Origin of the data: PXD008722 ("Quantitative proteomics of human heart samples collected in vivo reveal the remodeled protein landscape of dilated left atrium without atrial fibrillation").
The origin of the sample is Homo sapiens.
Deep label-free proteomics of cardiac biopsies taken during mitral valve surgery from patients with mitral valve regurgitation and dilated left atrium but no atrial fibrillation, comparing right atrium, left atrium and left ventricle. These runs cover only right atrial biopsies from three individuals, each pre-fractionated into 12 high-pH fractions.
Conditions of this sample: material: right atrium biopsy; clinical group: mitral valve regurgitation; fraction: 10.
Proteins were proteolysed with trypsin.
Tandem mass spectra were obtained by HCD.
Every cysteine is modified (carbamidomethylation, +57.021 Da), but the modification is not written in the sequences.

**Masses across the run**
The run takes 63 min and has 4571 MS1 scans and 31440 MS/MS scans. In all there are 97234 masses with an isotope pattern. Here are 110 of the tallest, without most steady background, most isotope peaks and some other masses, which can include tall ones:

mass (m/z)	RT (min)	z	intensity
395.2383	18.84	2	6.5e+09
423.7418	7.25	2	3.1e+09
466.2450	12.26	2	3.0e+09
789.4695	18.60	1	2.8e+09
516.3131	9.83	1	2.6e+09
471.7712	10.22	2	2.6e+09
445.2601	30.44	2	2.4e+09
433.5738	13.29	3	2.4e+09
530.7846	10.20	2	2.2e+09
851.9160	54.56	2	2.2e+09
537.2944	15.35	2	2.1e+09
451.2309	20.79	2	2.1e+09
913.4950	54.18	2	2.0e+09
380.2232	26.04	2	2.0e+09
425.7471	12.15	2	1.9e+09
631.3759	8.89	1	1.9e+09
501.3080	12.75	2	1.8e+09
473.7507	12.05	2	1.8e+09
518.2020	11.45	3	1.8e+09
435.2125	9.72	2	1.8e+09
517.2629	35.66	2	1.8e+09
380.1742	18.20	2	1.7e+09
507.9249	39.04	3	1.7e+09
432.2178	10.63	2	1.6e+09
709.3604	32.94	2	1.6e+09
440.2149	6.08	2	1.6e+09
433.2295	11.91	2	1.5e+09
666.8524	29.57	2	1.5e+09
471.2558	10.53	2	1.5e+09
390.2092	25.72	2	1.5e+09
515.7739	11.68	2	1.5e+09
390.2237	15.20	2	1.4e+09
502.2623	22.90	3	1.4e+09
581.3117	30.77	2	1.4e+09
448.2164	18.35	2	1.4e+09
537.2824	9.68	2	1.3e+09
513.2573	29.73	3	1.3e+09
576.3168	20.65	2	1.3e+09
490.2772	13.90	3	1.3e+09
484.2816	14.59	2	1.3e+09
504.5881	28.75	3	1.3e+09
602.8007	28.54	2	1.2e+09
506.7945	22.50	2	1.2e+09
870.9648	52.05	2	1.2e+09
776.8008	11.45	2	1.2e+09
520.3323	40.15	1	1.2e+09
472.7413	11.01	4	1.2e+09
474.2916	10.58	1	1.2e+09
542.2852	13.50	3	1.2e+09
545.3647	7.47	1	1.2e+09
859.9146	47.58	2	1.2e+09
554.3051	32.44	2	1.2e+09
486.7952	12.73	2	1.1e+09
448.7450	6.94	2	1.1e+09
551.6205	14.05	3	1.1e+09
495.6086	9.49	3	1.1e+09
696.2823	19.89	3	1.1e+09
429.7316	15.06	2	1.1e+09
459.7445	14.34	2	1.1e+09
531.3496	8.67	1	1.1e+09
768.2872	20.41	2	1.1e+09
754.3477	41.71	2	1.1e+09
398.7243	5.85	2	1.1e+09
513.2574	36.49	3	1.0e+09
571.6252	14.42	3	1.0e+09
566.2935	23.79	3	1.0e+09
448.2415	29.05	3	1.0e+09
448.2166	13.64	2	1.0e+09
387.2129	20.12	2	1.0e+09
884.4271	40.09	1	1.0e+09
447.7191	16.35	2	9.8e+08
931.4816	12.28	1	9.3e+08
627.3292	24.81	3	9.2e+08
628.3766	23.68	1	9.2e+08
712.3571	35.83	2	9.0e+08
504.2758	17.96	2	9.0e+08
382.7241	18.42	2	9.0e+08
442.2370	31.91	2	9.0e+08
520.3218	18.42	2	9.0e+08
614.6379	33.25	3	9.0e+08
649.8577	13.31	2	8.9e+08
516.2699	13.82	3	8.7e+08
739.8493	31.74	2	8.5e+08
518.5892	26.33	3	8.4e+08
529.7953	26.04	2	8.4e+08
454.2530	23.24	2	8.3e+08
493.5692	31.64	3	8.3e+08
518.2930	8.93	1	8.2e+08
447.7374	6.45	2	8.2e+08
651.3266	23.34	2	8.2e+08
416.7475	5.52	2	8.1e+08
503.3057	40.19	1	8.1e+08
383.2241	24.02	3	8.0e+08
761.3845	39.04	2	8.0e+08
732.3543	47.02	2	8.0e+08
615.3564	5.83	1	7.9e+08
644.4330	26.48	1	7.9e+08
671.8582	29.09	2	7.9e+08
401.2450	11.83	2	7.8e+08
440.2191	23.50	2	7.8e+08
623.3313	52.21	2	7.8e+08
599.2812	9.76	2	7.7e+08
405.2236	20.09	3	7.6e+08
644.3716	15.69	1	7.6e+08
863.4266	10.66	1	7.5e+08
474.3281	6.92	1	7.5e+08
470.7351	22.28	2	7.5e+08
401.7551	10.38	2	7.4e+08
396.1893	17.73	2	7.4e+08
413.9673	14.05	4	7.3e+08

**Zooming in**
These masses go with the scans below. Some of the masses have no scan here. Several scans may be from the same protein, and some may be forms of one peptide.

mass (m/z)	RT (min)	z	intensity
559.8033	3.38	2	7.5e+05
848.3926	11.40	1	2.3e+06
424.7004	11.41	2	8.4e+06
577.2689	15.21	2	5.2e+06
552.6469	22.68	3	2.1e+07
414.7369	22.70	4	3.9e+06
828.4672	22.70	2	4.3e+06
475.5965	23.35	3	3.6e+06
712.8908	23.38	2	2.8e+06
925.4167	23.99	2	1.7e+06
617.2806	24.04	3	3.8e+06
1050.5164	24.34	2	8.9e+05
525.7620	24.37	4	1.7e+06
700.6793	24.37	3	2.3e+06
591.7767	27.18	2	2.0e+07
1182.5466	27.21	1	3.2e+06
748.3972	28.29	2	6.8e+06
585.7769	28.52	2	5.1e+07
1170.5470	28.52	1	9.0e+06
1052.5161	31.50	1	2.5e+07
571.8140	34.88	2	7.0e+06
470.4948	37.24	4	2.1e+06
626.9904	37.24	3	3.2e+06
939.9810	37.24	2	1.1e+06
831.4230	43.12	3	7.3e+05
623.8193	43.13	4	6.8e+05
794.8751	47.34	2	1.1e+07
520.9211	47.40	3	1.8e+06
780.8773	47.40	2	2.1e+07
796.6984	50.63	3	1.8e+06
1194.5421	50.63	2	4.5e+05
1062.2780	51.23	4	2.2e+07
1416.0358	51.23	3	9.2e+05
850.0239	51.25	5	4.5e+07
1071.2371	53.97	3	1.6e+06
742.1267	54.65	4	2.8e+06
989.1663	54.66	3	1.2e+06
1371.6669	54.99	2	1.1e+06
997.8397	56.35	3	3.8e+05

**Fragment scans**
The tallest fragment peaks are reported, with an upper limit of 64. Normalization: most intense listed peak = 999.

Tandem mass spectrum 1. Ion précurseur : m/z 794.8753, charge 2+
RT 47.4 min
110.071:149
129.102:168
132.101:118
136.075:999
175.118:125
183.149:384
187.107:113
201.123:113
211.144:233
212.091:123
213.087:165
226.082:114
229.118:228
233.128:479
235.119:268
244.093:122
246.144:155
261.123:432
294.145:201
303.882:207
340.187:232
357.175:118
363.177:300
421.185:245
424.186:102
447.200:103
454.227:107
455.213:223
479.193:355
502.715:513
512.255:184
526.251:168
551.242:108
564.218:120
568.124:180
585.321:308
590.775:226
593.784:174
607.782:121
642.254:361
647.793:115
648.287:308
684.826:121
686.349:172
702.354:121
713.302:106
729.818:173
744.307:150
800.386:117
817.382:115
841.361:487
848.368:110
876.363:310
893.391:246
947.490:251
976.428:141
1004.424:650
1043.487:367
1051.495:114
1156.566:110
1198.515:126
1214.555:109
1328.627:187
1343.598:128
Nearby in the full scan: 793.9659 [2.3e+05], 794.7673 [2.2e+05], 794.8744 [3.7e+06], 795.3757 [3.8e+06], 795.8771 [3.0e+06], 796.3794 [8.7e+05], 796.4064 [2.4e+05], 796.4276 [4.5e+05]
Candidates: {"YPYW(diox)PHQPIENL": "90%"}
Ion assignments: 132.10 = y1, 246.14 = y2, 585.32 = y5, 947.49 = y8, 1328.63 = y10, 261.12 = b2, 424.19 = b3, 642.25 = b4, 876.36 = b6, 1004.42 = b7, 502.72 = b7++, 551.24 = b8++, 1214.56 = b9, 607.78 = b9++, 1343.60 = b10, 229.12 = y2-NH3, 357.18 = y3-H2O, 233.13 = a2, 848.37 = a6, 976.43 = a7, 183.15 = int PI-CO, 211.14 = int PI, 226.08 = int EN-H2O, 235.12 = int PH, 244.09 = int EN, 340.19 = int PIE, 363.18 = int PHQ, 454.23 = int PIEN, 479.19 = int PYW(diox), 702.35 = int PHQPIE, 713.30 = int PYW(diox)PH, 841.36 = int PYW(diox)PHQ, 110.07 = Imm-H, 136.08 = Imm-Y

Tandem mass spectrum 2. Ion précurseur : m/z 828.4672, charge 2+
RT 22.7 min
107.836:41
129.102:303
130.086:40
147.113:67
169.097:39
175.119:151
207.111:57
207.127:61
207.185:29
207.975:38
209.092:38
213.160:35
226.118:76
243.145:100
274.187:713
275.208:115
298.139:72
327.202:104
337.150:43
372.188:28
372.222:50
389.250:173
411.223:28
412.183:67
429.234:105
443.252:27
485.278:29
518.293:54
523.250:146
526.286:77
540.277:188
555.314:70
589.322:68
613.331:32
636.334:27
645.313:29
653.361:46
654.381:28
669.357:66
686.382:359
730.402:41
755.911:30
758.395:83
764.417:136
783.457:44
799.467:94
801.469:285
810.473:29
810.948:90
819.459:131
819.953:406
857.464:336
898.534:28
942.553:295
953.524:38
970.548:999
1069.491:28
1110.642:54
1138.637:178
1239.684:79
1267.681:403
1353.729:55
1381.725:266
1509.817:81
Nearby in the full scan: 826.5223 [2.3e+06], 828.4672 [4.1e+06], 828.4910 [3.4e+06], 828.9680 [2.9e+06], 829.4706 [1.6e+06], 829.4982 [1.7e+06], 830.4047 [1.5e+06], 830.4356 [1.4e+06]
Candidates: {"RAGVTCIVLPAENKK": "99%"}
Ion assignments: 147.11 = y1, 275.21 = y2, 389.25 = y3, 518.29 = y4, 686.38 = y6, 799.47 = y7, 898.53 = y8, 485.28 = b5, 645.31 = b6, 758.40 = b7, 857.46 = b8, 429.23 = b8++, 970.55 = b9, 1138.64 = b11, 1267.68 = b12, 1381.73 = b13, 1509.82 = b14, 129.10 = y1-H2O, 130.09 = y1-NH3, 372.22 = y3-NH3, 669.36 = y6-NH3, 953.52 = b9-NH3, 730.40 = a7, 942.55 = a9, 1110.64 = a11, 1239.68 = a12, 1353.73 = a13, 819.46 = p-H2O++, 819.95 = p-NH3++, 169.10 = int PA, 213.16 = int IV, 243.15 = int NK, 298.14 = int PAE, 372.19 = int ENK, 411.22 = int LPAE, 412.18 = int PAEN, 540.28 = int PAENK

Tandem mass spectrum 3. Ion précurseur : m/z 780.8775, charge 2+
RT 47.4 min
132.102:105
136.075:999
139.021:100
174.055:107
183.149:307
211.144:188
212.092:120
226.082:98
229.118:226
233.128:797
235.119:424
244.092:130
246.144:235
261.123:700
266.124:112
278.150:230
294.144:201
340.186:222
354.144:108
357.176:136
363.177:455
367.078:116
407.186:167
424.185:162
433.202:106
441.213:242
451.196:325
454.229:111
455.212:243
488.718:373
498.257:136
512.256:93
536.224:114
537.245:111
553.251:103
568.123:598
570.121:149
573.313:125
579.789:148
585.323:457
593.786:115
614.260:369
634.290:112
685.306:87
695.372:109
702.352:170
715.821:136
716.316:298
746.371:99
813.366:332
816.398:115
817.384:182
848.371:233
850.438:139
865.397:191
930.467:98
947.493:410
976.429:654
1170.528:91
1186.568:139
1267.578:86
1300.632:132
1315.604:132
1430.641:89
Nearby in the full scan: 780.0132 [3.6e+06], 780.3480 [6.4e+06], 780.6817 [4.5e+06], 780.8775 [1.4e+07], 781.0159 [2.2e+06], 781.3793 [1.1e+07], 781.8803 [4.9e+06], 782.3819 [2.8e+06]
Against scan 1, this peptide measures about 28.00 Da lighter. Recurring here: that scan's b2, b3, y1, y2, y5 and y8. Shifted by that mass, divided by the ion's charge: that scan's b4 to 614.26, b6 to 848.37, b7 to 976.43, b7++ to 488.72, b8++ to 537.25.
Candidates: {"YPYW(kyn)PHQPIENL": "90%"}
Ion assignments: 132.10 = y1, 246.14 = y2, 585.32 = y5, 850.44 = y7, 947.49 = y8, 1300.63 = y10, 261.12 = b2, 424.19 = b3, 614.26 = b4, 848.37 = b6, 976.43 = b7, 488.72 = b7++, 537.25 = b8++, 1186.57 = b9, 593.79 = b9++, 1315.60 = b10, 229.12 = y2-NH3, 357.18 = y3-H2O, 695.37 = y6-H2O, 930.47 = y8-NH3, 233.13 = a2, 183.15 = int PI-CO, 211.14 = int PI, 226.08 = int EN-H2O, 235.12 = int PH, 244.09 = int EN, 266.12 = int HQ, 340.19 = int PIE, 354.14 = int YW(kyn), 363.18 = int PHQ, 451.20 = int PYW(kyn), 454.23 = int PIEN, 553.25 = int W(kyn)PHQ, 573.31 = int PHQPI, 685.31 = int PYW(kyn)PH, 702.35 = int PHQPIE, 813.37 = int PYW(kyn)PHQ, 136.08 = Imm-Y

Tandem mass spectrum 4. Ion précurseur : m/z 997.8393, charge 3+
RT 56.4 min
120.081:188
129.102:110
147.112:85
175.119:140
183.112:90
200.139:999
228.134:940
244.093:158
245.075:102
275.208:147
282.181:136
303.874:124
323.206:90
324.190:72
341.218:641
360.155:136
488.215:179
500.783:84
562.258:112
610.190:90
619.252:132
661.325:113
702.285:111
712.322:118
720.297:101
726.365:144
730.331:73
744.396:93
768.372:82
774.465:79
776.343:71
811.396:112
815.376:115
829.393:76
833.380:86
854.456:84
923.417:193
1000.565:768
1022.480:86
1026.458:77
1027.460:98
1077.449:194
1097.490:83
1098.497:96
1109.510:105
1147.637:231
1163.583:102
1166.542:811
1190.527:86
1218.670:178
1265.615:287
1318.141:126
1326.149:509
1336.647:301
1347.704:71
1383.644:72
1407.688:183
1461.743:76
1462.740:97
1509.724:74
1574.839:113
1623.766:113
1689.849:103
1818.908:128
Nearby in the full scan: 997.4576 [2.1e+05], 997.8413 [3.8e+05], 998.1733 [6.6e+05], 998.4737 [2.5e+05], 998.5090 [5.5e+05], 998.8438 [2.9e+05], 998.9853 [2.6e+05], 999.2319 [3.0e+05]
Candidates: {"NLIPFDQMTIEDLNEAFPETK(ac)LDKK": "85%", "none of these": "15%"}
Ion assignments: 147.11 = y1, 275.21 = y2, 774.47 = y6, 1000.57 = y8, 500.78 = y8++, 1147.64 = y9, 1218.67 = y10, 1347.70 = y11, 1461.74 = y12, 1574.84 = y13, 1689.85 = y14, 1818.91 = y15, 1326.15 = y22++, 228.13 = b2, 341.22 = b3, 129.10 = y1-H2O, 323.21 = b3-H2O, 324.19 = b3-NH3, 811.40 = b7-NH3, 200.14 = a2, 244.09 = int DQ, 245.08 = int ED, 360.16 = int PFD, 488.22 = int PFDQ, 619.25 = int PFDQM, 720.30 = int PFDQMT, 726.37 = int PETK(ac)LD, 120.08 = Imm-F, 1462.74 = y12 13C

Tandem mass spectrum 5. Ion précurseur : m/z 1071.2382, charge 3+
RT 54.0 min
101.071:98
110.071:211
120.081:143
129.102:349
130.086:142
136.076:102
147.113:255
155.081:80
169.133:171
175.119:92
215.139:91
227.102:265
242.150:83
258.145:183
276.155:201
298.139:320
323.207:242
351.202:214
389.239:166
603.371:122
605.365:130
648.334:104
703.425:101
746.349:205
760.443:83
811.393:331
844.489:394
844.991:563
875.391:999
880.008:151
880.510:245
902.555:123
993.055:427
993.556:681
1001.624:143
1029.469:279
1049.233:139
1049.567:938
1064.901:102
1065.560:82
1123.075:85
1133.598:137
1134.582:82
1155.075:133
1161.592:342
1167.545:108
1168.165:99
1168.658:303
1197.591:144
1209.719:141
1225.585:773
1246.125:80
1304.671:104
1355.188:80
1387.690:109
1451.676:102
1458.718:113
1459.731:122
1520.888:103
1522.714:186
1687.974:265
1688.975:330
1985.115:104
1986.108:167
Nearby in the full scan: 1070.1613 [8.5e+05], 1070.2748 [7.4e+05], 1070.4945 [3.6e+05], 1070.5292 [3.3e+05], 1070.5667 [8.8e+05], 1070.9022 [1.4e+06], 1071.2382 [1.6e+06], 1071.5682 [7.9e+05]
Candidates: {"MRESALERGPVPEAPAGGPVHAVTVVTLLEK as its M+1 isotope": "90%"}
Ion assignments: 147.11 = y1, 276.16 = y2, 389.24 = y3, 603.37 = y5, 902.56 = y8, 1001.62 = y9, 1209.72 = y11, 605.37 = y11++, 703.43 = y13++, 760.44 = y15++, 1687.97 = y17, 844.49 = y17++, 880.01 = y18++, 1985.12 = y20, 993.06 = y20++, 129.10 = y1-H2O, 130.09 = y1-NH3, 258.15 = y2-H2O, 1064.90 = p-H2O+++, 298.14 = int PEA, 351.20 = int GPVP, 110.07 = Imm-H, 844.99 = y17++ 13C, 880.51 = y18++ 13C, 993.56 = y20++ 13C, 1688.98 = y17 13C, 1986.11 = y20 13C

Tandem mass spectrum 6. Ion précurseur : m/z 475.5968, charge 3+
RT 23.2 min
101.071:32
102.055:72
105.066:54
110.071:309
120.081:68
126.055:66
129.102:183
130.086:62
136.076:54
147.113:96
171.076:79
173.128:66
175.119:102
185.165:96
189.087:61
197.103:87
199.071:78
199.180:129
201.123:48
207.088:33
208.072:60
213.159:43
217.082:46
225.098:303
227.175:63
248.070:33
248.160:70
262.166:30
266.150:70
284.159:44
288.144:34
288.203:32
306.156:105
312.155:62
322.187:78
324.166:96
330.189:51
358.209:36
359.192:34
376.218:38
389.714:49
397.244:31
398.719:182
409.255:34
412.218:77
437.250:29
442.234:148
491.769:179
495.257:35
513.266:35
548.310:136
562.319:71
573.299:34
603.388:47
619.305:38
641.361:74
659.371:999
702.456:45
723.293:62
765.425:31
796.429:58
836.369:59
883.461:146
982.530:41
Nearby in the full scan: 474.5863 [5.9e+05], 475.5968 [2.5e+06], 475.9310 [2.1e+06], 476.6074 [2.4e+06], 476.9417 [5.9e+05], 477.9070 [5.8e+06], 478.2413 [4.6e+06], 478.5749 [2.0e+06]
Candidates: {"ESLLVSHPSVQTK": "99%"}
Ion assignments: 147.11 = y1, 248.16 = y2, 376.22 = y3, 562.32 = y5, 659.37 = y6, 330.19 = y6++, 796.43 = y7, 398.72 = y7++, 883.46 = y8, 442.23 = y8++, 982.53 = y9, 491.77 = y9++, 548.31 = y10++, 217.08 = b2, 129.10 = y1-H2O, 130.09 = y1-NH3, 358.21 = y3-H2O, 359.19 = y3-NH3, 641.36 = y6-H2O, 389.71 = y7-H2O++, 199.07 = b2-H2O, 312.16 = b3-H2O, 102.06 = a1, 189.09 = a2, 173.13 = int SL-CO, 185.17 = int LV-CO, 197.10 = int SH-CO, 199.18 = int LL-CO, 201.12 = int SL, 207.09 = int SH-H2O, 213.16 = int LV, 225.10 = int SH, 227.18 = int LL, 266.15 = int PSV-H2O, 284.16 = int PSV, 306.16 = int VSH-H2O, 324.17 = int VSH, 412.22 = int PSVQ, 437.25 = int LVSH, 513.27 = int PSVQT, 101.07 = Imm-Q, 110.07 = Imm-H

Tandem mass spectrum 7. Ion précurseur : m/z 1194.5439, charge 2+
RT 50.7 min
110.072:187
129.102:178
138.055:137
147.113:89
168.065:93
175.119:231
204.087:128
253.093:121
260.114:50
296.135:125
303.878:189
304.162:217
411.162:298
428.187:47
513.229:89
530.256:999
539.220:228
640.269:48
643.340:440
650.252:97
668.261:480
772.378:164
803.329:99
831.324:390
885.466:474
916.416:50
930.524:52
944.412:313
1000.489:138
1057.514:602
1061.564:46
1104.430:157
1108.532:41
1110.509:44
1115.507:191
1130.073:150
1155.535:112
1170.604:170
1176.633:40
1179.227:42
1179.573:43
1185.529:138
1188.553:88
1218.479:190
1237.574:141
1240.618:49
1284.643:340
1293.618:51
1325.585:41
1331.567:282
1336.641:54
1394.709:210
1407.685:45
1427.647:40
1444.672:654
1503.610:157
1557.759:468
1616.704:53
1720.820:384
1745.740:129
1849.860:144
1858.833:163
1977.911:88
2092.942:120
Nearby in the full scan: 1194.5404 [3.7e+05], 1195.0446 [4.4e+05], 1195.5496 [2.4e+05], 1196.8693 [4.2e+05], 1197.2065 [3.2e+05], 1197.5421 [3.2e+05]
Candidates: {"ASHDQEYLCNIGDLELPEER": "99%"}
Ion assignments: 175.12 = y1, 304.16 = y2, 530.26 = y4, 643.34 = y5, 772.38 = y6, 885.47 = y7, 1000.49 = y8, 1057.51 = y9, 1170.60 = y10, 1284.64 = y11, 1444.67 = y12, 1557.76 = y13, 1720.82 = y14, 1849.86 = y15, 1977.91 = y16, 2092.94 = y17, 1115.51 = y18++, 296.14 = b3, 411.16 = b4, 539.22 = b5, 668.26 = b6, 831.32 = b7, 944.41 = b8, 1104.43 = b9, 1218.48 = b10, 1331.57 = b11, 1503.61 = b13, 1616.70 = b14, 1745.74 = b15, 1858.83 = b16, 513.23 = y4-NH3, 1427.65 = y12-NH3, 650.25 = b6-H2O, 640.27 = a6, 803.33 = a7, 916.42 = a8, 1185.53 = p-H2O++, 253.09 = int HD, 110.07 = Imm-H

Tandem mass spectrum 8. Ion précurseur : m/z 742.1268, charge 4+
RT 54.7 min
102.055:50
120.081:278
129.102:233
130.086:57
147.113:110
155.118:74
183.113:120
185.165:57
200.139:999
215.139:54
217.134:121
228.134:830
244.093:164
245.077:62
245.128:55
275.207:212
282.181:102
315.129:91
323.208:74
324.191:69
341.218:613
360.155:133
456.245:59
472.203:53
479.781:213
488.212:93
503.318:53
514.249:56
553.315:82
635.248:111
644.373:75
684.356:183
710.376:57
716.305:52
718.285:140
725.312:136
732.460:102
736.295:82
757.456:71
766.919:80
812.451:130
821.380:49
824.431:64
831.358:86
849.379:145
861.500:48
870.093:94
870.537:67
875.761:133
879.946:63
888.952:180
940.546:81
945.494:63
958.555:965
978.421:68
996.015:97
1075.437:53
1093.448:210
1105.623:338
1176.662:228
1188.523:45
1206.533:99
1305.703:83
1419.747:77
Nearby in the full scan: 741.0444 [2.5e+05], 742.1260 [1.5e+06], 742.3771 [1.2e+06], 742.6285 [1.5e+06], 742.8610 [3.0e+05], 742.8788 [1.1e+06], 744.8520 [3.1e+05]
Against scan 4, this peptide measures about 26.02 Da lighter. Shared peaks include scan 4's b2, b3, y1 and y2.
Candidates: {"NLIPFDQM(ox)TIEDLNEAFPETKLDKK": "99%"}
Ion assignments: 147.11 = y1, 275.21 = y2, 503.32 = y4, 732.46 = y6, 861.50 = y7, 958.56 = y8, 479.78 = y8++, 1105.62 = y9, 553.32 = y9++, 1176.66 = y10, 1305.70 = y11, 1419.75 = y12, 710.38 = y12++, 766.92 = y13++, 824.43 = y14++, 888.95 = y15++, 945.49 = y16++, 996.02 = y17++, 875.76 = y22+++, 228.13 = b2, 341.22 = b3, 129.10 = y1-H2O, 130.09 = y1-NH3, 940.55 = y8-H2O, 879.95 = y15-H2O++, 323.21 = b3-H2O, 324.19 = b3-NH3, 200.14 = a2, 215.14 = int TI, 217.13 = int PF-CO, 244.09 = int DQ, 245.08 = int ED, 245.13 = int PF, 315.13 = int NEA, 360.16 = int PFD, 456.25 = int PETK, 472.20 = int EDLN, 488.21 = int PFDQ, 635.25 = int PFDQM(ox), 684.36 = int PETKLD, 736.30 = int PFDQM(ox)T, 102.06 = Imm-E, 120.08 = Imm-F

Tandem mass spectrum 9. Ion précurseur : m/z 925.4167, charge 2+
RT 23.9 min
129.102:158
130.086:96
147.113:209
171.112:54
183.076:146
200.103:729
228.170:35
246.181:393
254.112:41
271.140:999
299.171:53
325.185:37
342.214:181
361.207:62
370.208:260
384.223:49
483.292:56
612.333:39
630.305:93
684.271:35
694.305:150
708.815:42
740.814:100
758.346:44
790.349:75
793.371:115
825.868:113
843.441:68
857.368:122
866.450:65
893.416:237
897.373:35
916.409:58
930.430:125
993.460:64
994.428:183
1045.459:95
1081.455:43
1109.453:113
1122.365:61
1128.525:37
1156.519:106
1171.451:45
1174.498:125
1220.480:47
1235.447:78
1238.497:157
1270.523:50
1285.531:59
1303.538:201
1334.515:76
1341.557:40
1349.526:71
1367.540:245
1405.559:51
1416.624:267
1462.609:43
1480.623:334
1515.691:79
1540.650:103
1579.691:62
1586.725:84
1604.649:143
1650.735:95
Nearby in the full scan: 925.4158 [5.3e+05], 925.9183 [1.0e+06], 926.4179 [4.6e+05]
Candidates: {"AQAVLEEDHYGM(ox)EDVK": "99%"}
Ion assignments: 147.11 = y1, 246.18 = y2, 361.21 = y3, 694.31 = y6, 857.37 = y7, 994.43 = y8, 1109.45 = y9, 1238.50 = y10, 1367.54 = y11, 684.27 = y11++, 1480.62 = y12, 740.81 = y12++, 1579.69 = y13, 790.35 = y13++, 1650.74 = y14, 825.87 = y14++, 200.10 = b2, 271.14 = b3, 370.21 = b4, 483.29 = b5, 612.33 = b6, 993.46 = b9, 1156.52 = b10, 1604.65 = b14, 129.10 = y1-H2O, 130.09 = y1-NH3, 228.17 = y2-H2O, 630.31 = y6-CH4SO, 793.37 = y7-CH4SO, 930.43 = y8-CH4SO, 1045.46 = y9-CH4SO, 1174.50 = y10-CH4SO, 1220.48 = y10-H2O, 1303.54 = y11-CH4SO, 1349.53 = y11-H2O, 1416.62 = y12-CH4SO, 1462.61 = y12-H2O, 708.82 = y12-CH4SO++, 1515.69 = y13-CH4SO, 758.35 = y13-CH4SO++, 1586.73 = y14-CH4SO, 183.08 = b2-NH3, 254.11 = b3-NH3, 1540.65 = b14-CH4SO, 342.21 = a4, 1128.53 = a10, 893.42 = p-CH4SO++, 916.41 = p-H2O++, 171.11 = int AV, 299.17 = int QAV

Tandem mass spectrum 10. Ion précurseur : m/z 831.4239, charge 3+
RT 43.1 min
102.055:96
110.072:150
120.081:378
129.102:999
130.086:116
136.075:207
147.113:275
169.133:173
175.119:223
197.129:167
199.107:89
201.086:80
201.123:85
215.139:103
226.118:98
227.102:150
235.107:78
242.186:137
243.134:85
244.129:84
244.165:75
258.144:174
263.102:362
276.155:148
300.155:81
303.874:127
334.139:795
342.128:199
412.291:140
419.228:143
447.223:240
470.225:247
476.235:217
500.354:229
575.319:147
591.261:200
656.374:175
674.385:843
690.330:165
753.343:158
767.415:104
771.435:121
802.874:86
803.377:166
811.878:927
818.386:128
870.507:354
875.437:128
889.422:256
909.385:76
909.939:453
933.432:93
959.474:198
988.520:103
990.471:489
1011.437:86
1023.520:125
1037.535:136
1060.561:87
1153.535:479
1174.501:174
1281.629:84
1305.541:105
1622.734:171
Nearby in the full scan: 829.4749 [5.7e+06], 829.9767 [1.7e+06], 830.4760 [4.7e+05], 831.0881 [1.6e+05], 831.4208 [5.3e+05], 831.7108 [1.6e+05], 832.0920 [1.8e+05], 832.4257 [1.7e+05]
Candidates: {"FN(deam)ALKVPVPEDKYTAQVDAEEK": "98%"}
Ion assignments: 147.11 = y1, 276.16 = y2, 476.24 = y4, 591.26 = y5, 690.33 = y6, 818.39 = y7, 889.42 = y8, 990.47 = y9, 1153.54 = y10, 1281.63 = y11, 811.88 = y14++, 909.94 = y16++, 959.47 = y17++, 1023.52 = y18++, 263.10 = b2, 334.14 = b3, 447.22 = b4, 575.32 = b5, 674.39 = b6, 771.44 = b7, 870.51 = b8, 129.10 = y1-H2O, 130.09 = y1-NH3, 258.14 = y2-H2O, 802.87 = y14-H2O++, 656.37 = b6-H2O, 235.11 = a2, 419.23 = a4, 169.13 = int VP-CO, 197.13 = int VP, 199.11 = int PE-CO, 201.09 = int AE, 227.10 = int PE, 242.19 = int LK, 244.13 = int DK, 300.16 = int N(deam)AL, 342.13 = int PED, 412.29 = int ALKV, 470.23 = int PEDK, 102.06 = Imm-E, 120.08 = Imm-F, 136.08 = Imm-Y, 803.38 = y14-H2O++ 13C

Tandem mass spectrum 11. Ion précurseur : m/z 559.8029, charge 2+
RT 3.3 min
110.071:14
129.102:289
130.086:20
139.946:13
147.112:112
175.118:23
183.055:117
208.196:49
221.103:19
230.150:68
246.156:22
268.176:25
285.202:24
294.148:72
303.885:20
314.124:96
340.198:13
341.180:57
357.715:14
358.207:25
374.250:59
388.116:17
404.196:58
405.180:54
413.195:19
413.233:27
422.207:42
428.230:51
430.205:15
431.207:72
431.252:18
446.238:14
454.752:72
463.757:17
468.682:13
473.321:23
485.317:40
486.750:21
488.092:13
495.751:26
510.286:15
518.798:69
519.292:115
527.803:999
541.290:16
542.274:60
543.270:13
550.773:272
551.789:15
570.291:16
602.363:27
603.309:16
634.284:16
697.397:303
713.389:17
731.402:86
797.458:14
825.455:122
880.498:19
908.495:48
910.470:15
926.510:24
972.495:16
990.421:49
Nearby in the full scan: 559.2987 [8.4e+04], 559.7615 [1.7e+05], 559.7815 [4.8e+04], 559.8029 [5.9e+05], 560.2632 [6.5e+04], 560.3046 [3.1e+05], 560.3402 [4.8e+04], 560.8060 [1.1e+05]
Candidates: {"KRLSPDQM(ox)K": "99%"}
Ion assignments: 147.11 = y1, 294.15 = y2, 422.21 = y3, 634.28 = y5, 495.75 = y8++, 285.20 = b2, 485.32 = b4, 697.40 = b6, 825.46 = b7, 413.23 = b7++, 972.50 = b8, 486.75 = b8++, 129.10 = y1-H2O, 130.09 = y1-NH3, 230.15 = y2-CH4SO, 358.21 = y3-CH4SO, 404.20 = y3-H2O, 405.18 = y3-NH3, 463.76 = y8-CH4SO++, 268.18 = b2-NH3, 340.20 = b6-H2O++, 908.50 = b8-CH4SO, 797.46 = a7, 527.80 = p-CH4SO++

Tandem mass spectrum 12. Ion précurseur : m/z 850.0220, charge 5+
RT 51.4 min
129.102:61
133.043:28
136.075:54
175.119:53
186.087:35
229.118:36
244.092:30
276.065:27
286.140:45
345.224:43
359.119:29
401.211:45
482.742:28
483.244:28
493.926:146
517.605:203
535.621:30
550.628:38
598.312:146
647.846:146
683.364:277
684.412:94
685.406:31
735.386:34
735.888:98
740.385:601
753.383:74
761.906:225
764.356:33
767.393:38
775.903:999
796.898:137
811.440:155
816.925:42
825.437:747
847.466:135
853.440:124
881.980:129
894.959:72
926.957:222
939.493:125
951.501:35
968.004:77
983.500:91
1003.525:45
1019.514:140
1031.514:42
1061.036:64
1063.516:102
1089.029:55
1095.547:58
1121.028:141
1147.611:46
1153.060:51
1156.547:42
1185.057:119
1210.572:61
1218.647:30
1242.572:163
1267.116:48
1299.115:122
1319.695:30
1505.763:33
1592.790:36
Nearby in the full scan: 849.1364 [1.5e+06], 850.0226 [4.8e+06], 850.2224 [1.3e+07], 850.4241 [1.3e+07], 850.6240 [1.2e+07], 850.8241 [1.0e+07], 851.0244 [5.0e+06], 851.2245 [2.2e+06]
Candidates: {"KPRPTRAEGSDVANAVLDGADCIM(ox)LSGETAKGDYPLEAVR": "99%"}
Ion assignments: 175.12 = y1, 345.22 = y3, 847.47 = y7, 1019.51 = y9, 1147.61 = y10, 1218.65 = y11, 1319.70 = y12, 1505.76 = y14, 753.38 = y14++, 1592.79 = y15, 796.90 = y15++, 853.44 = y16++, 926.96 = y17++, 983.50 = y18++, 1063.52 = y19++, 1121.03 = y20++, 1156.55 = y21++, 1185.06 = y22++, 1242.57 = y23++, 1299.12 = y24++, 598.31 = b11++, 647.85 = b12++, 683.36 = b13++, 740.39 = b14++, 493.93 = b14+++, 775.90 = b15++, 517.61 = b15+++, 825.44 = b16++, 550.63 = b16+++, 881.98 = b17++, 939.49 = b18++, 968.00 = b19++, 1003.53 = b20++, 1061.04 = b21++, 894.96 = y17-CH4SO++, 951.50 = y18-CH4SO++, 1031.51 = y19-CH4SO++, 1089.03 = y20-CH4SO++, 1153.06 = y22-CH4SO++, 1210.57 = y23-CH4SO++, 1267.12 = y24-CH4SO++, 767.39 = b15-NH3++, 816.93 = b16-NH3++, 186.09 = int AN, 229.12 = int LD, 244.09 = int DGA, 276.07 = int DC, 286.14 = int DVA, 359.12 = int DGAD, 133.04 = Imm-C(cam), 136.08 = Imm-Y

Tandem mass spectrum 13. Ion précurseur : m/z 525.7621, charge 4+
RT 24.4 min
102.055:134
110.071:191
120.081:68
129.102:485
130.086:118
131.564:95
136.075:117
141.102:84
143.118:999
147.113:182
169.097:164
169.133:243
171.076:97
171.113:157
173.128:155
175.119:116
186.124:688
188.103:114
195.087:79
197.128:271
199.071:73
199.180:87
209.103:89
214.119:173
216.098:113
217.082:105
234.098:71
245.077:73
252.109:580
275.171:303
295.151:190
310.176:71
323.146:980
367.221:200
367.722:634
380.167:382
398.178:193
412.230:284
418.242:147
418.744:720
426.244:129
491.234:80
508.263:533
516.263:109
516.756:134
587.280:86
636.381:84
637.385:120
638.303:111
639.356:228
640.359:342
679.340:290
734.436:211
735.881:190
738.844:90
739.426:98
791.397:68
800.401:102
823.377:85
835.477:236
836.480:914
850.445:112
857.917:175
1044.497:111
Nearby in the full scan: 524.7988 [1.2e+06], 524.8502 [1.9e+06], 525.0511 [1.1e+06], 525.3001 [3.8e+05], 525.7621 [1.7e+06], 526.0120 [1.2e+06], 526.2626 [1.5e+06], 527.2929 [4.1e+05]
Candidates: {"GLNTDELGQKEEAKNYYK": "99%"}
Ion assignments: 147.11 = y1, 310.18 = y2, 587.28 = y4, 1044.50 = y8, 679.34 = y11++, 735.88 = y12++, 800.40 = y13++, 857.92 = y14++, 171.11 = b2, 129.10 = y1-H2O, 130.09 = y1-NH3, 791.40 = y13-H2O++, 143.12 = a2, 102.06 = Imm-E, 136.08 = Imm-Y

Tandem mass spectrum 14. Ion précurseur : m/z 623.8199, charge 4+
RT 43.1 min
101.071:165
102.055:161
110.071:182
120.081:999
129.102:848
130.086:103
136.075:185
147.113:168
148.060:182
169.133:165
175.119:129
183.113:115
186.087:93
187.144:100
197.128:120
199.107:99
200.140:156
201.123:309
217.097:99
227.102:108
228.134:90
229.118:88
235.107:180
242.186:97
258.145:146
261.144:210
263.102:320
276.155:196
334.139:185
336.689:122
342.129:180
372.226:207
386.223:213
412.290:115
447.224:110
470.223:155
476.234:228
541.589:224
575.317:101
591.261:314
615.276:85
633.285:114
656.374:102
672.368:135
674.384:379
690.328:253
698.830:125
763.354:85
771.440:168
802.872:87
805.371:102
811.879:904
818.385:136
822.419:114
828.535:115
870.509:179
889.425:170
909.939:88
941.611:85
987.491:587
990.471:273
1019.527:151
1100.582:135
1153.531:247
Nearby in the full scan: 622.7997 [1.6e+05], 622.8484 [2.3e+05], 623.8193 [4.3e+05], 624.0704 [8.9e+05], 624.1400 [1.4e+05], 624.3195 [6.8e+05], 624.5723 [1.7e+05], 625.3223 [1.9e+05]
Same neutral mass as scan 10, in a different charge state and at about the same time. Shared peaks include scan 10's y5, y6, y7, y8, y9, y10, y14++ and y16++.
Candidates: {"FN(deam)ALKVPVPEDKYTAQVDAEEK": "98%"}
Ion assignments: 147.11 = y1, 276.16 = y2, 476.23 = y4, 591.26 = y5, 690.33 = y6, 818.39 = y7, 889.43 = y8, 990.47 = y9, 1153.53 = y10, 698.83 = y12++, 763.35 = y13++, 811.88 = y14++, 541.59 = y14+++, 909.94 = y16++, 263.10 = b2, 334.14 = b3, 447.22 = b4, 575.32 = b5, 674.38 = b6, 771.44 = b7, 386.22 = b7++, 870.51 = b8, 129.10 = y1-H2O, 130.09 = y1-NH3, 258.15 = y2-H2O, 802.87 = y14-H2O++, 656.37 = b6-H2O, 235.11 = a2, 169.13 = int VP-CO, 197.13 = int VP, 199.11 = int PE-CO, 200.14 = int QV-CO, 227.10 = int PE, 228.13 = int QV, 242.19 = int LK, 342.13 = int PED, 412.29 = int ALKV, 470.22 = int PEDK, 633.29 = int PEDKY, 101.07 = Imm-Q, 102.06 = Imm-E, 120.08 = Imm-F, 136.08 = Imm-Y

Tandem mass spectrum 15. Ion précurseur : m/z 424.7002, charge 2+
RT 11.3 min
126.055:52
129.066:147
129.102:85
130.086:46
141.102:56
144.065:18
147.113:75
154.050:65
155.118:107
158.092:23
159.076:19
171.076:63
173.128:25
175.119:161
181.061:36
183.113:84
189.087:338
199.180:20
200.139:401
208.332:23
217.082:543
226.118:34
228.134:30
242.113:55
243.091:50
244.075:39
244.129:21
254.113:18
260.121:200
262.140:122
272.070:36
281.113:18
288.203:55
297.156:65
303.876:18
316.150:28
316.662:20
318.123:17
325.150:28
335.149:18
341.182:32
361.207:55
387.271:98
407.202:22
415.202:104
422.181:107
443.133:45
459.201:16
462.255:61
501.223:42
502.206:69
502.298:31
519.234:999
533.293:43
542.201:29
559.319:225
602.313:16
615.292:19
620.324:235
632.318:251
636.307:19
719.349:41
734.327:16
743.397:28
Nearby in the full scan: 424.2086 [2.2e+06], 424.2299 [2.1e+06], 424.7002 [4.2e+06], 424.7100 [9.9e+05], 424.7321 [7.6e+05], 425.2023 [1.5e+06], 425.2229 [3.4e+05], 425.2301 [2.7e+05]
Candidates: {"SELPSCR": "99%"}
Ion assignments: 175.12 = y1, 335.15 = y2, 422.18 = y3, 519.23 = y4, 260.12 = y4++, 632.32 = y5, 316.66 = y5++, 217.08 = b2, 158.09 = y1-NH3, 318.12 = y2-NH3, 501.22 = y4-H2O, 502.21 = y4-NH3, 615.29 = y5-NH3, 189.09 = a2

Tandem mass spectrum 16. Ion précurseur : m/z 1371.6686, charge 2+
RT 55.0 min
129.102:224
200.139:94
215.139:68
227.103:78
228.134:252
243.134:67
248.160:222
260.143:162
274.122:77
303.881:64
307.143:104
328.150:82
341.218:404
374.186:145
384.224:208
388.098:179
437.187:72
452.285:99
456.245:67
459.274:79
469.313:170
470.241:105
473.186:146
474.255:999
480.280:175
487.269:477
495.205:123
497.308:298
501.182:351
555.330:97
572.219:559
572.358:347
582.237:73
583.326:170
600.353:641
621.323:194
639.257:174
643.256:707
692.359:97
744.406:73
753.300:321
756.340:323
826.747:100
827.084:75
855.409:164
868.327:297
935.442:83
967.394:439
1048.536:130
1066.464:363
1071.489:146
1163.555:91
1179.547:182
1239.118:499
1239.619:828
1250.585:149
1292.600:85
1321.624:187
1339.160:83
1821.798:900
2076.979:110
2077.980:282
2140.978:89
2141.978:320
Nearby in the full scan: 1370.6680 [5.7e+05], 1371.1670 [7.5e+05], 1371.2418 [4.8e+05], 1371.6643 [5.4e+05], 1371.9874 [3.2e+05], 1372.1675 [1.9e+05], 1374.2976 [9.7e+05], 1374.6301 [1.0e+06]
Candidates: {"MKNLIPFDQM(ox)TIEDLNEAFPETK as its M+2 isotope": "95%"}
Ion assignments: 248.16 = y2, 474.26 = y4, 621.32 = y5, 692.36 = y6, 935.44 = y8, 1048.54 = y9, 1163.56 = y10, 1292.60 = y11, 2140.98 = y18, 260.14 = b2, 374.19 = b3, 487.27 = b4, 600.35 = b5, 129.10 = y1-H2O, 456.25 = y4-H2O, 2076.98 = y18-CH4SO, 470.24 = b4-NH3, 583.33 = b5-NH3, 459.27 = a4, 572.36 = a5, 328.15 = int PET, 341.22 = int NLI, 469.31 = int KNLI, 2077.98 = y18-CH4SO 13C, 2141.98 = y18 13C

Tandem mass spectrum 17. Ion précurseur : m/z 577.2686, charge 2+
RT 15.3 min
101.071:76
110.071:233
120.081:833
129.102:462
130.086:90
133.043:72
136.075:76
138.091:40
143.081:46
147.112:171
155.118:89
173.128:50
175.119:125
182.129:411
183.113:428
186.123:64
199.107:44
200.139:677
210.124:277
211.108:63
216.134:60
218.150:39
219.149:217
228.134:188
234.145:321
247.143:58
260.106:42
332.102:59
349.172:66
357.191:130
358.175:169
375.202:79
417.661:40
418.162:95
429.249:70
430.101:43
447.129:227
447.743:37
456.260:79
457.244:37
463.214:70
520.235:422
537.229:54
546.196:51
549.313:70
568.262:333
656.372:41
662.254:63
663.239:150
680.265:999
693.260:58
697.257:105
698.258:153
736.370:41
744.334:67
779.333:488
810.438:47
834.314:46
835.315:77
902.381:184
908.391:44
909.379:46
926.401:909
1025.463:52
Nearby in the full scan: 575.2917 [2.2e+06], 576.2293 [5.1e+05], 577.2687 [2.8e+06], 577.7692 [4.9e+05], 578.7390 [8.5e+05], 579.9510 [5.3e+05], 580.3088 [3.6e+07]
Candidates: {"QVFVCGNDSK": "99%"}
Ion assignments: 147.11 = y1, 234.15 = y2, 349.17 = y3, 463.21 = y4, 520.24 = y5, 680.27 = y6, 779.33 = y7, 926.40 = y8, 1025.46 = y9, 228.13 = b2, 375.20 = b3, 129.10 = y1-H2O, 130.09 = y1-NH3, 216.13 = y2-H2O, 662.25 = y6-H2O, 663.24 = y6-NH3, 908.39 = y8-H2O, 909.38 = y8-NH3, 210.12 = b2-H2O, 211.11 = b2-NH3, 357.19 = b3-H2O, 358.18 = b3-NH3, 456.26 = b4-H2O, 457.24 = b4-NH3, 902.38 = b8-H2O, 101.07 = a1, 200.14 = a2, 568.26 = p-H2O++, 219.15 = int VF-CO, 247.14 = int VF, 260.11 = int VC, 332.10 = int CGN, 447.13 = int CGND, 120.08 = Imm-F, 133.04 = Imm-C(cam)

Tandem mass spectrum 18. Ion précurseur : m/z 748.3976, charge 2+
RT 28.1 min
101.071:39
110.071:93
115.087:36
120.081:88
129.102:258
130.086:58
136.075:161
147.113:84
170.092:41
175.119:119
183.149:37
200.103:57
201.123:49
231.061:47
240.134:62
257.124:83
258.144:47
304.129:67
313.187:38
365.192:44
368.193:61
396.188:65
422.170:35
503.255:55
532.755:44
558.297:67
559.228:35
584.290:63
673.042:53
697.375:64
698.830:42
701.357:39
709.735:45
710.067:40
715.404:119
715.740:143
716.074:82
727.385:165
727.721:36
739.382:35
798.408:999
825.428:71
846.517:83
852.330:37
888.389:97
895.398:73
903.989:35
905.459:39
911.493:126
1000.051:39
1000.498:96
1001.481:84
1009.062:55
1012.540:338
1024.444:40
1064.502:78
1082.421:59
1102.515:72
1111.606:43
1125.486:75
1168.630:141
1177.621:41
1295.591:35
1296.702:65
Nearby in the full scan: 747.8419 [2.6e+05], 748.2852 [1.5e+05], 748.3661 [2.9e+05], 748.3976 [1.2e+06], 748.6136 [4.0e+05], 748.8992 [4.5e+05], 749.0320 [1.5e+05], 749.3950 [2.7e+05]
Candidates: {"AQGAGVTLPPTPSGSR": "99%"}
Ion assignments: 175.12 = y1, 503.26 = y5, 701.36 = y7, 798.41 = y8, 911.49 = y9, 1012.54 = y10, 1111.61 = y11, 1168.63 = y12, 200.10 = b2, 257.12 = b3, 1177.62 = b13, 240.13 = int GVT-H2O, 258.14 = int GVT, 101.07 = Imm-Q

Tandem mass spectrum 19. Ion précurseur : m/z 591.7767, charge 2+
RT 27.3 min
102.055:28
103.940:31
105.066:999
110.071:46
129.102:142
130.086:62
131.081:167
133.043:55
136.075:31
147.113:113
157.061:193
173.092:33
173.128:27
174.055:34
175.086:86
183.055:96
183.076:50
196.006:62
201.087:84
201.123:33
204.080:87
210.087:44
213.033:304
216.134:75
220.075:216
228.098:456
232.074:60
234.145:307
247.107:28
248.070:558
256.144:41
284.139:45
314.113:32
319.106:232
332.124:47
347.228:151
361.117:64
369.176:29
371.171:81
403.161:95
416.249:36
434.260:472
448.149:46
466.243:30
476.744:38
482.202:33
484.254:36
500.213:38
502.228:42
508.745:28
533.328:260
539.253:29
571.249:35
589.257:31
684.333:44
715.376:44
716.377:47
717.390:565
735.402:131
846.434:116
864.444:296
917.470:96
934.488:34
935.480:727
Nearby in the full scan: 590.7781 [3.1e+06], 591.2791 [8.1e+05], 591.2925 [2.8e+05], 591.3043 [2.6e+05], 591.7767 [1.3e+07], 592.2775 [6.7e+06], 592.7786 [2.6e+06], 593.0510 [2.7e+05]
Candidates: {"SCAEW(ox)VSLSK": "90%"}
Ion assignments: 147.11 = y1, 234.15 = y2, 347.23 = y3, 434.26 = y4, 533.33 = y5, 735.40 = y6, 864.44 = y7, 935.48 = y8, 248.07 = b2, 319.11 = b3, 448.15 = b4, 129.10 = y1-H2O, 130.09 = y1-NH3, 216.13 = y2-H2O, 416.25 = y4-H2O, 717.39 = y6-H2O, 846.43 = y7-H2O, 917.47 = y8-H2O, 539.25 = y9-H2O++, 220.08 = a2, 173.09 = int AE-CO, 173.13 = int SL-CO, 183.08 = int AE-H2O, 201.09 = int AE, 201.12 = int SL, 204.08 = int CA-CO, 232.07 = int CA, 314.11 = int EW(ox)-H2O, 332.12 = int EW(ox), 361.12 = int CAE, 403.16 = int AEW(ox), 502.23 = int AEW(ox)V, 102.06 = Imm-E, 133.04 = Imm-C(cam)

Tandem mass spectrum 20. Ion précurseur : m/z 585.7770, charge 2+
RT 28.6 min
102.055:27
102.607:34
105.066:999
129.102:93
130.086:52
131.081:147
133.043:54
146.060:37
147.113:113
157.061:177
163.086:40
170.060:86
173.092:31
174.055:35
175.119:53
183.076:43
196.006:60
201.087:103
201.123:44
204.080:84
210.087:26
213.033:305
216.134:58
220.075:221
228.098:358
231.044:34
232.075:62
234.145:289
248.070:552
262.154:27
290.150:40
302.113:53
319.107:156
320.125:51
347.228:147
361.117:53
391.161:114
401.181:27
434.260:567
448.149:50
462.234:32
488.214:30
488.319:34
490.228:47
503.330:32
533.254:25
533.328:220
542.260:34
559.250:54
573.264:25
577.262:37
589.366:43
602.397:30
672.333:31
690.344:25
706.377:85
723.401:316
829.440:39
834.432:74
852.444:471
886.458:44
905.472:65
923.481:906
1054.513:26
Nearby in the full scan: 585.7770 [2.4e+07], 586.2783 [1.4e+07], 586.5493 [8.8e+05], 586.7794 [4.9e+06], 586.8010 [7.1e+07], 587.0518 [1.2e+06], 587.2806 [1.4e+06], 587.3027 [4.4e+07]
Against scan 19, the neutral mass is about 12.00 Da lighter. The peaks in common include that scan's b2, b3, b4, y1, y2, y3, y4 and y5. Moved by the same mass: scan 19's y6 to 723.40, y7 to 852.44, y8 to 923.48.
Candidates: {"SCAEW(kyn)VSLSK": "90%"}
Ion assignments: 147.11 = y1, 234.15 = y2, 347.23 = y3, 434.26 = y4, 533.33 = y5, 723.40 = y6, 852.44 = y7, 923.48 = y8, 542.26 = y9++, 248.07 = b2, 319.11 = b3, 448.15 = b4, 129.10 = y1-H2O, 130.09 = y1-NH3, 216.13 = y2-H2O, 706.38 = y6-NH3, 834.43 = y7-H2O, 905.47 = y8-H2O, 533.25 = y9-H2O++, 220.08 = a2, 577.26 = p-NH3++, 173.09 = int AE-CO, 183.08 = int AE-H2O, 201.09 = int AE, 201.12 = int SL, 204.08 = int CA-CO, 232.08 = int CA, 262.15 = int W(kyn)V-CO, 290.15 = int W(kyn)V, 302.11 = int EW(kyn)-H2O, 320.13 = int EW(kyn), 361.12 = int CAE, 391.16 = int AEW(kyn), 490.23 = int AEW(kyn)V, 102.06 = Imm-E, 133.04 = Imm-C(cam)

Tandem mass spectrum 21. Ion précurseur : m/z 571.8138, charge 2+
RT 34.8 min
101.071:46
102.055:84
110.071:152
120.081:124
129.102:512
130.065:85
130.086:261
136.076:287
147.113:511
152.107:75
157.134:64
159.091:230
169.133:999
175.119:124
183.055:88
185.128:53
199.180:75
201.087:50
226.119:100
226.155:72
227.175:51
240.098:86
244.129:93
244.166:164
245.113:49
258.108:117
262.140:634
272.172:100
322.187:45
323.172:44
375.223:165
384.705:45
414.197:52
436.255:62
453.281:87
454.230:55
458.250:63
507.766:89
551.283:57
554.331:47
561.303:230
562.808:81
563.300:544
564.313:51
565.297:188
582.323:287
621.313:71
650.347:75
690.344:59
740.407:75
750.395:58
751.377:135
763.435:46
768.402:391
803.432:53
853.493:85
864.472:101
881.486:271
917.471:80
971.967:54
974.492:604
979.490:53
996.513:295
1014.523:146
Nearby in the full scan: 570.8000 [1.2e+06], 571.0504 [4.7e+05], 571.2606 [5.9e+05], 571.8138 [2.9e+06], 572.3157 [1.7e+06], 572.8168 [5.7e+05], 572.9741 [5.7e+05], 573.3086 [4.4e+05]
Candidates: {"QPDKIWIDK": "99%"}
Ion assignments: 147.11 = y1, 262.14 = y2, 375.22 = y3, 561.30 = y4, 226.12 = b2, 582.32 = b5, 768.40 = b6, 384.71 = b6++, 881.49 = b7, 996.51 = b8, 129.10 = y1-H2O, 130.09 = y1-NH3, 244.13 = y2-H2O, 245.11 = y2-NH3, 564.31 = b5-H2O, 565.30 = b5-NH3, 750.40 = b6-H2O, 751.38 = b6-NH3, 979.49 = b8-NH3, 101.07 = a1, 554.33 = a5, 740.41 = a6, 853.49 = a7, 562.81 = p-H2O++, 563.30 = p-NH3++, 159.09 = Imm-W

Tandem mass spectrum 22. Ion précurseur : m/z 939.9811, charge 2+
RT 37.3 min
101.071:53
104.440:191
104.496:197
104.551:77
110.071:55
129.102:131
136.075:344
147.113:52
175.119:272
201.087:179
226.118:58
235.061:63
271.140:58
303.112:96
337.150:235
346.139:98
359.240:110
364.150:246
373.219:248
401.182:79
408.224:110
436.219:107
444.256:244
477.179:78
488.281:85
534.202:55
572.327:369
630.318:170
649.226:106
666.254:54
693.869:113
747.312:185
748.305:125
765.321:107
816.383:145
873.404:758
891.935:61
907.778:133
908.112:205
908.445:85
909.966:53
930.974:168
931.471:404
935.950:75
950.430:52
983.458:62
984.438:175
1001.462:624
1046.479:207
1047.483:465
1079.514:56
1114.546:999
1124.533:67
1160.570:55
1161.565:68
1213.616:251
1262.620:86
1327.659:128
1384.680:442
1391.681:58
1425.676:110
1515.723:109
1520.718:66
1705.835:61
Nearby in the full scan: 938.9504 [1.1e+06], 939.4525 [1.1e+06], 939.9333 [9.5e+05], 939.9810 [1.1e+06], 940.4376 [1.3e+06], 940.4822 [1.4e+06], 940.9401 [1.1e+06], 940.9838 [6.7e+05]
Candidates: {"YSLEQDIREKEEAIR": "90%"}
Ion assignments: 175.12 = y1, 359.24 = y3, 488.28 = y4, 572.33 = y9++, 693.87 = y11++, 1391.68 = b11, 1520.72 = b12, 930.97 = p-H2O++, 931.47 = p-NH3++, 101.07 = Imm-Q, 136.08 = Imm-Y

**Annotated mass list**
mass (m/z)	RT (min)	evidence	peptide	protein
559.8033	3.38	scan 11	KRLSPDQM(ox)K	MYPN
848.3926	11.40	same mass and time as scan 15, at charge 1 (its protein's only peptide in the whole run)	SELPSCR	EML2 (rests on one peptide)
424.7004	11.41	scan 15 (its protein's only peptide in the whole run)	SELPSCR	EML2 (rests on one peptide)
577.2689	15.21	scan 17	QVFVCGNDSK	STEAP4
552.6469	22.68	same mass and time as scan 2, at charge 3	RAGVTCIVLPAENKK	LONP1
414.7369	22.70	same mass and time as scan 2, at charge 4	RAGVTCIVLPAENKK	LONP1
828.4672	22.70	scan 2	RAGVTCIVLPAENKK	LONP1
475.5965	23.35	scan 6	ESLLVSHPSVQTK	MYPN
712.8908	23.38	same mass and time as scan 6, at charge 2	ESLLVSHPSVQTK	MYPN
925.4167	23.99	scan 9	AQAVLEEDHYGM(ox)EDVK	LONP1
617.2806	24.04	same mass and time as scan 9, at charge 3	AQAVLEEDHYGM(ox)EDVK	LONP1
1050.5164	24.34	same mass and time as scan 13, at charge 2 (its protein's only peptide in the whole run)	GLNTDELGQKEEAKNYYK	SPART (rests on one peptide)
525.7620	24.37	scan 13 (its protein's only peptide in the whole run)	GLNTDELGQKEEAKNYYK	SPART (rests on one peptide)
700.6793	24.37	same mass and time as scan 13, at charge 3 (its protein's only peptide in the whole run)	GLNTDELGQKEEAKNYYK	SPART (rests on one peptide)
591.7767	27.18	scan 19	SCAEW(ox)VSLSK	ATP5PD
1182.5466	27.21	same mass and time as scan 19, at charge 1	SCAEW(ox)VSLSK	ATP5PD
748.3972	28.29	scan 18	AQGAGVTLPPTPSGSR	PDXDC1
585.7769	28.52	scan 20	SCAEW(kyn)VSLSK	ATP5PD
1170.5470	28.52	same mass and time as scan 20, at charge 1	SCAEW(kyn)VSLSK	ATP5PD
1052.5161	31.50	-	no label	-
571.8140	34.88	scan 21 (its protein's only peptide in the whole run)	QPDKIWIDK	RESF1 (rests on one peptide)
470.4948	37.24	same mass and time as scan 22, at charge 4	YSLEQDIREKEEAIR	EPS15L1
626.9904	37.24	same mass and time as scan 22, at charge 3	YSLEQDIREKEEAIR	EPS15L1
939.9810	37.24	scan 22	YSLEQDIREKEEAIR	EPS15L1
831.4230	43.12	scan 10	FN(deam)ALKVPVPEDKYTAQVDAEEK	ATP5PD
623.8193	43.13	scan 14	FN(deam)ALKVPVPEDKYTAQVDAEEK	ATP5PD
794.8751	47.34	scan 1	YPYW(diox)PHQPIENL	ATP5PD
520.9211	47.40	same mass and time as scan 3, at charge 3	YPYW(kyn)PHQPIENL	ATP5PD
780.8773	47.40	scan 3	YPYW(kyn)PHQPIENL	ATP5PD
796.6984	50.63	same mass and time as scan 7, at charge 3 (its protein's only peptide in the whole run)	ASHDQEYLCNIGDLELPEER	RSC1A1 (rests on one peptide)
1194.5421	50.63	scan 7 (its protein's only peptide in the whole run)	ASHDQEYLCNIGDLELPEER	RSC1A1 (rests on one peptide)
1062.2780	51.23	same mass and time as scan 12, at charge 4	KPRPTRAEGSDVANAVLDGADCIM(ox)LSGETAKGDYPLEAVR	PKM
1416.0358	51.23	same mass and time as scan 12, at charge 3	KPRPTRAEGSDVANAVLDGADCIM(ox)LSGETAKGDYPLEAVR	PKM
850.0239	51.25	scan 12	KPRPTRAEGSDVANAVLDGADCIM(ox)LSGETAKGDYPLEAVR	PKM
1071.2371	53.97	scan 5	MRESALERGPVPEAPAGGPVHAVTVVTLLEK as its M+1 isotope	CAVIN3
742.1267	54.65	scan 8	NLIPFDQM(ox)TIEDLNEAFPETKLDKK	ATP5PD
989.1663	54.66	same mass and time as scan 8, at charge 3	NLIPFDQM(ox)TIEDLNEAFPETKLDKK	ATP5PD
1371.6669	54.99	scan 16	MKNLIPFDQM(ox)TIEDLNEAFPETK as its M+2 isotope	ATP5PD
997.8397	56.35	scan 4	NLIPFDQMTIEDLNEAFPETK(ac)LDKK	ATP5PD

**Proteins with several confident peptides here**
- Scans 1, 3, 4, 8, 10, 14, 16, 19 and 20: 5 peptides of ATP synthase peripheral stalk subunit d, mitochondrial (ATP5PD, O75947). These scans cover residues 74-95, 100-109, 122-148 and 150-161 of its 161 residues.
- Scans 2 and 9: 2 peptides of Lon protease homolog, mitochondrial (LONP1, P36776). These scans cover residues 483-498 and 904-918 of its 959 residues.
- Scans 6 and 11: 2 peptides of Myopalladin (MYPN, Q86TC9). These scans cover residues 98-106 and 761-773 of its 1320 residues.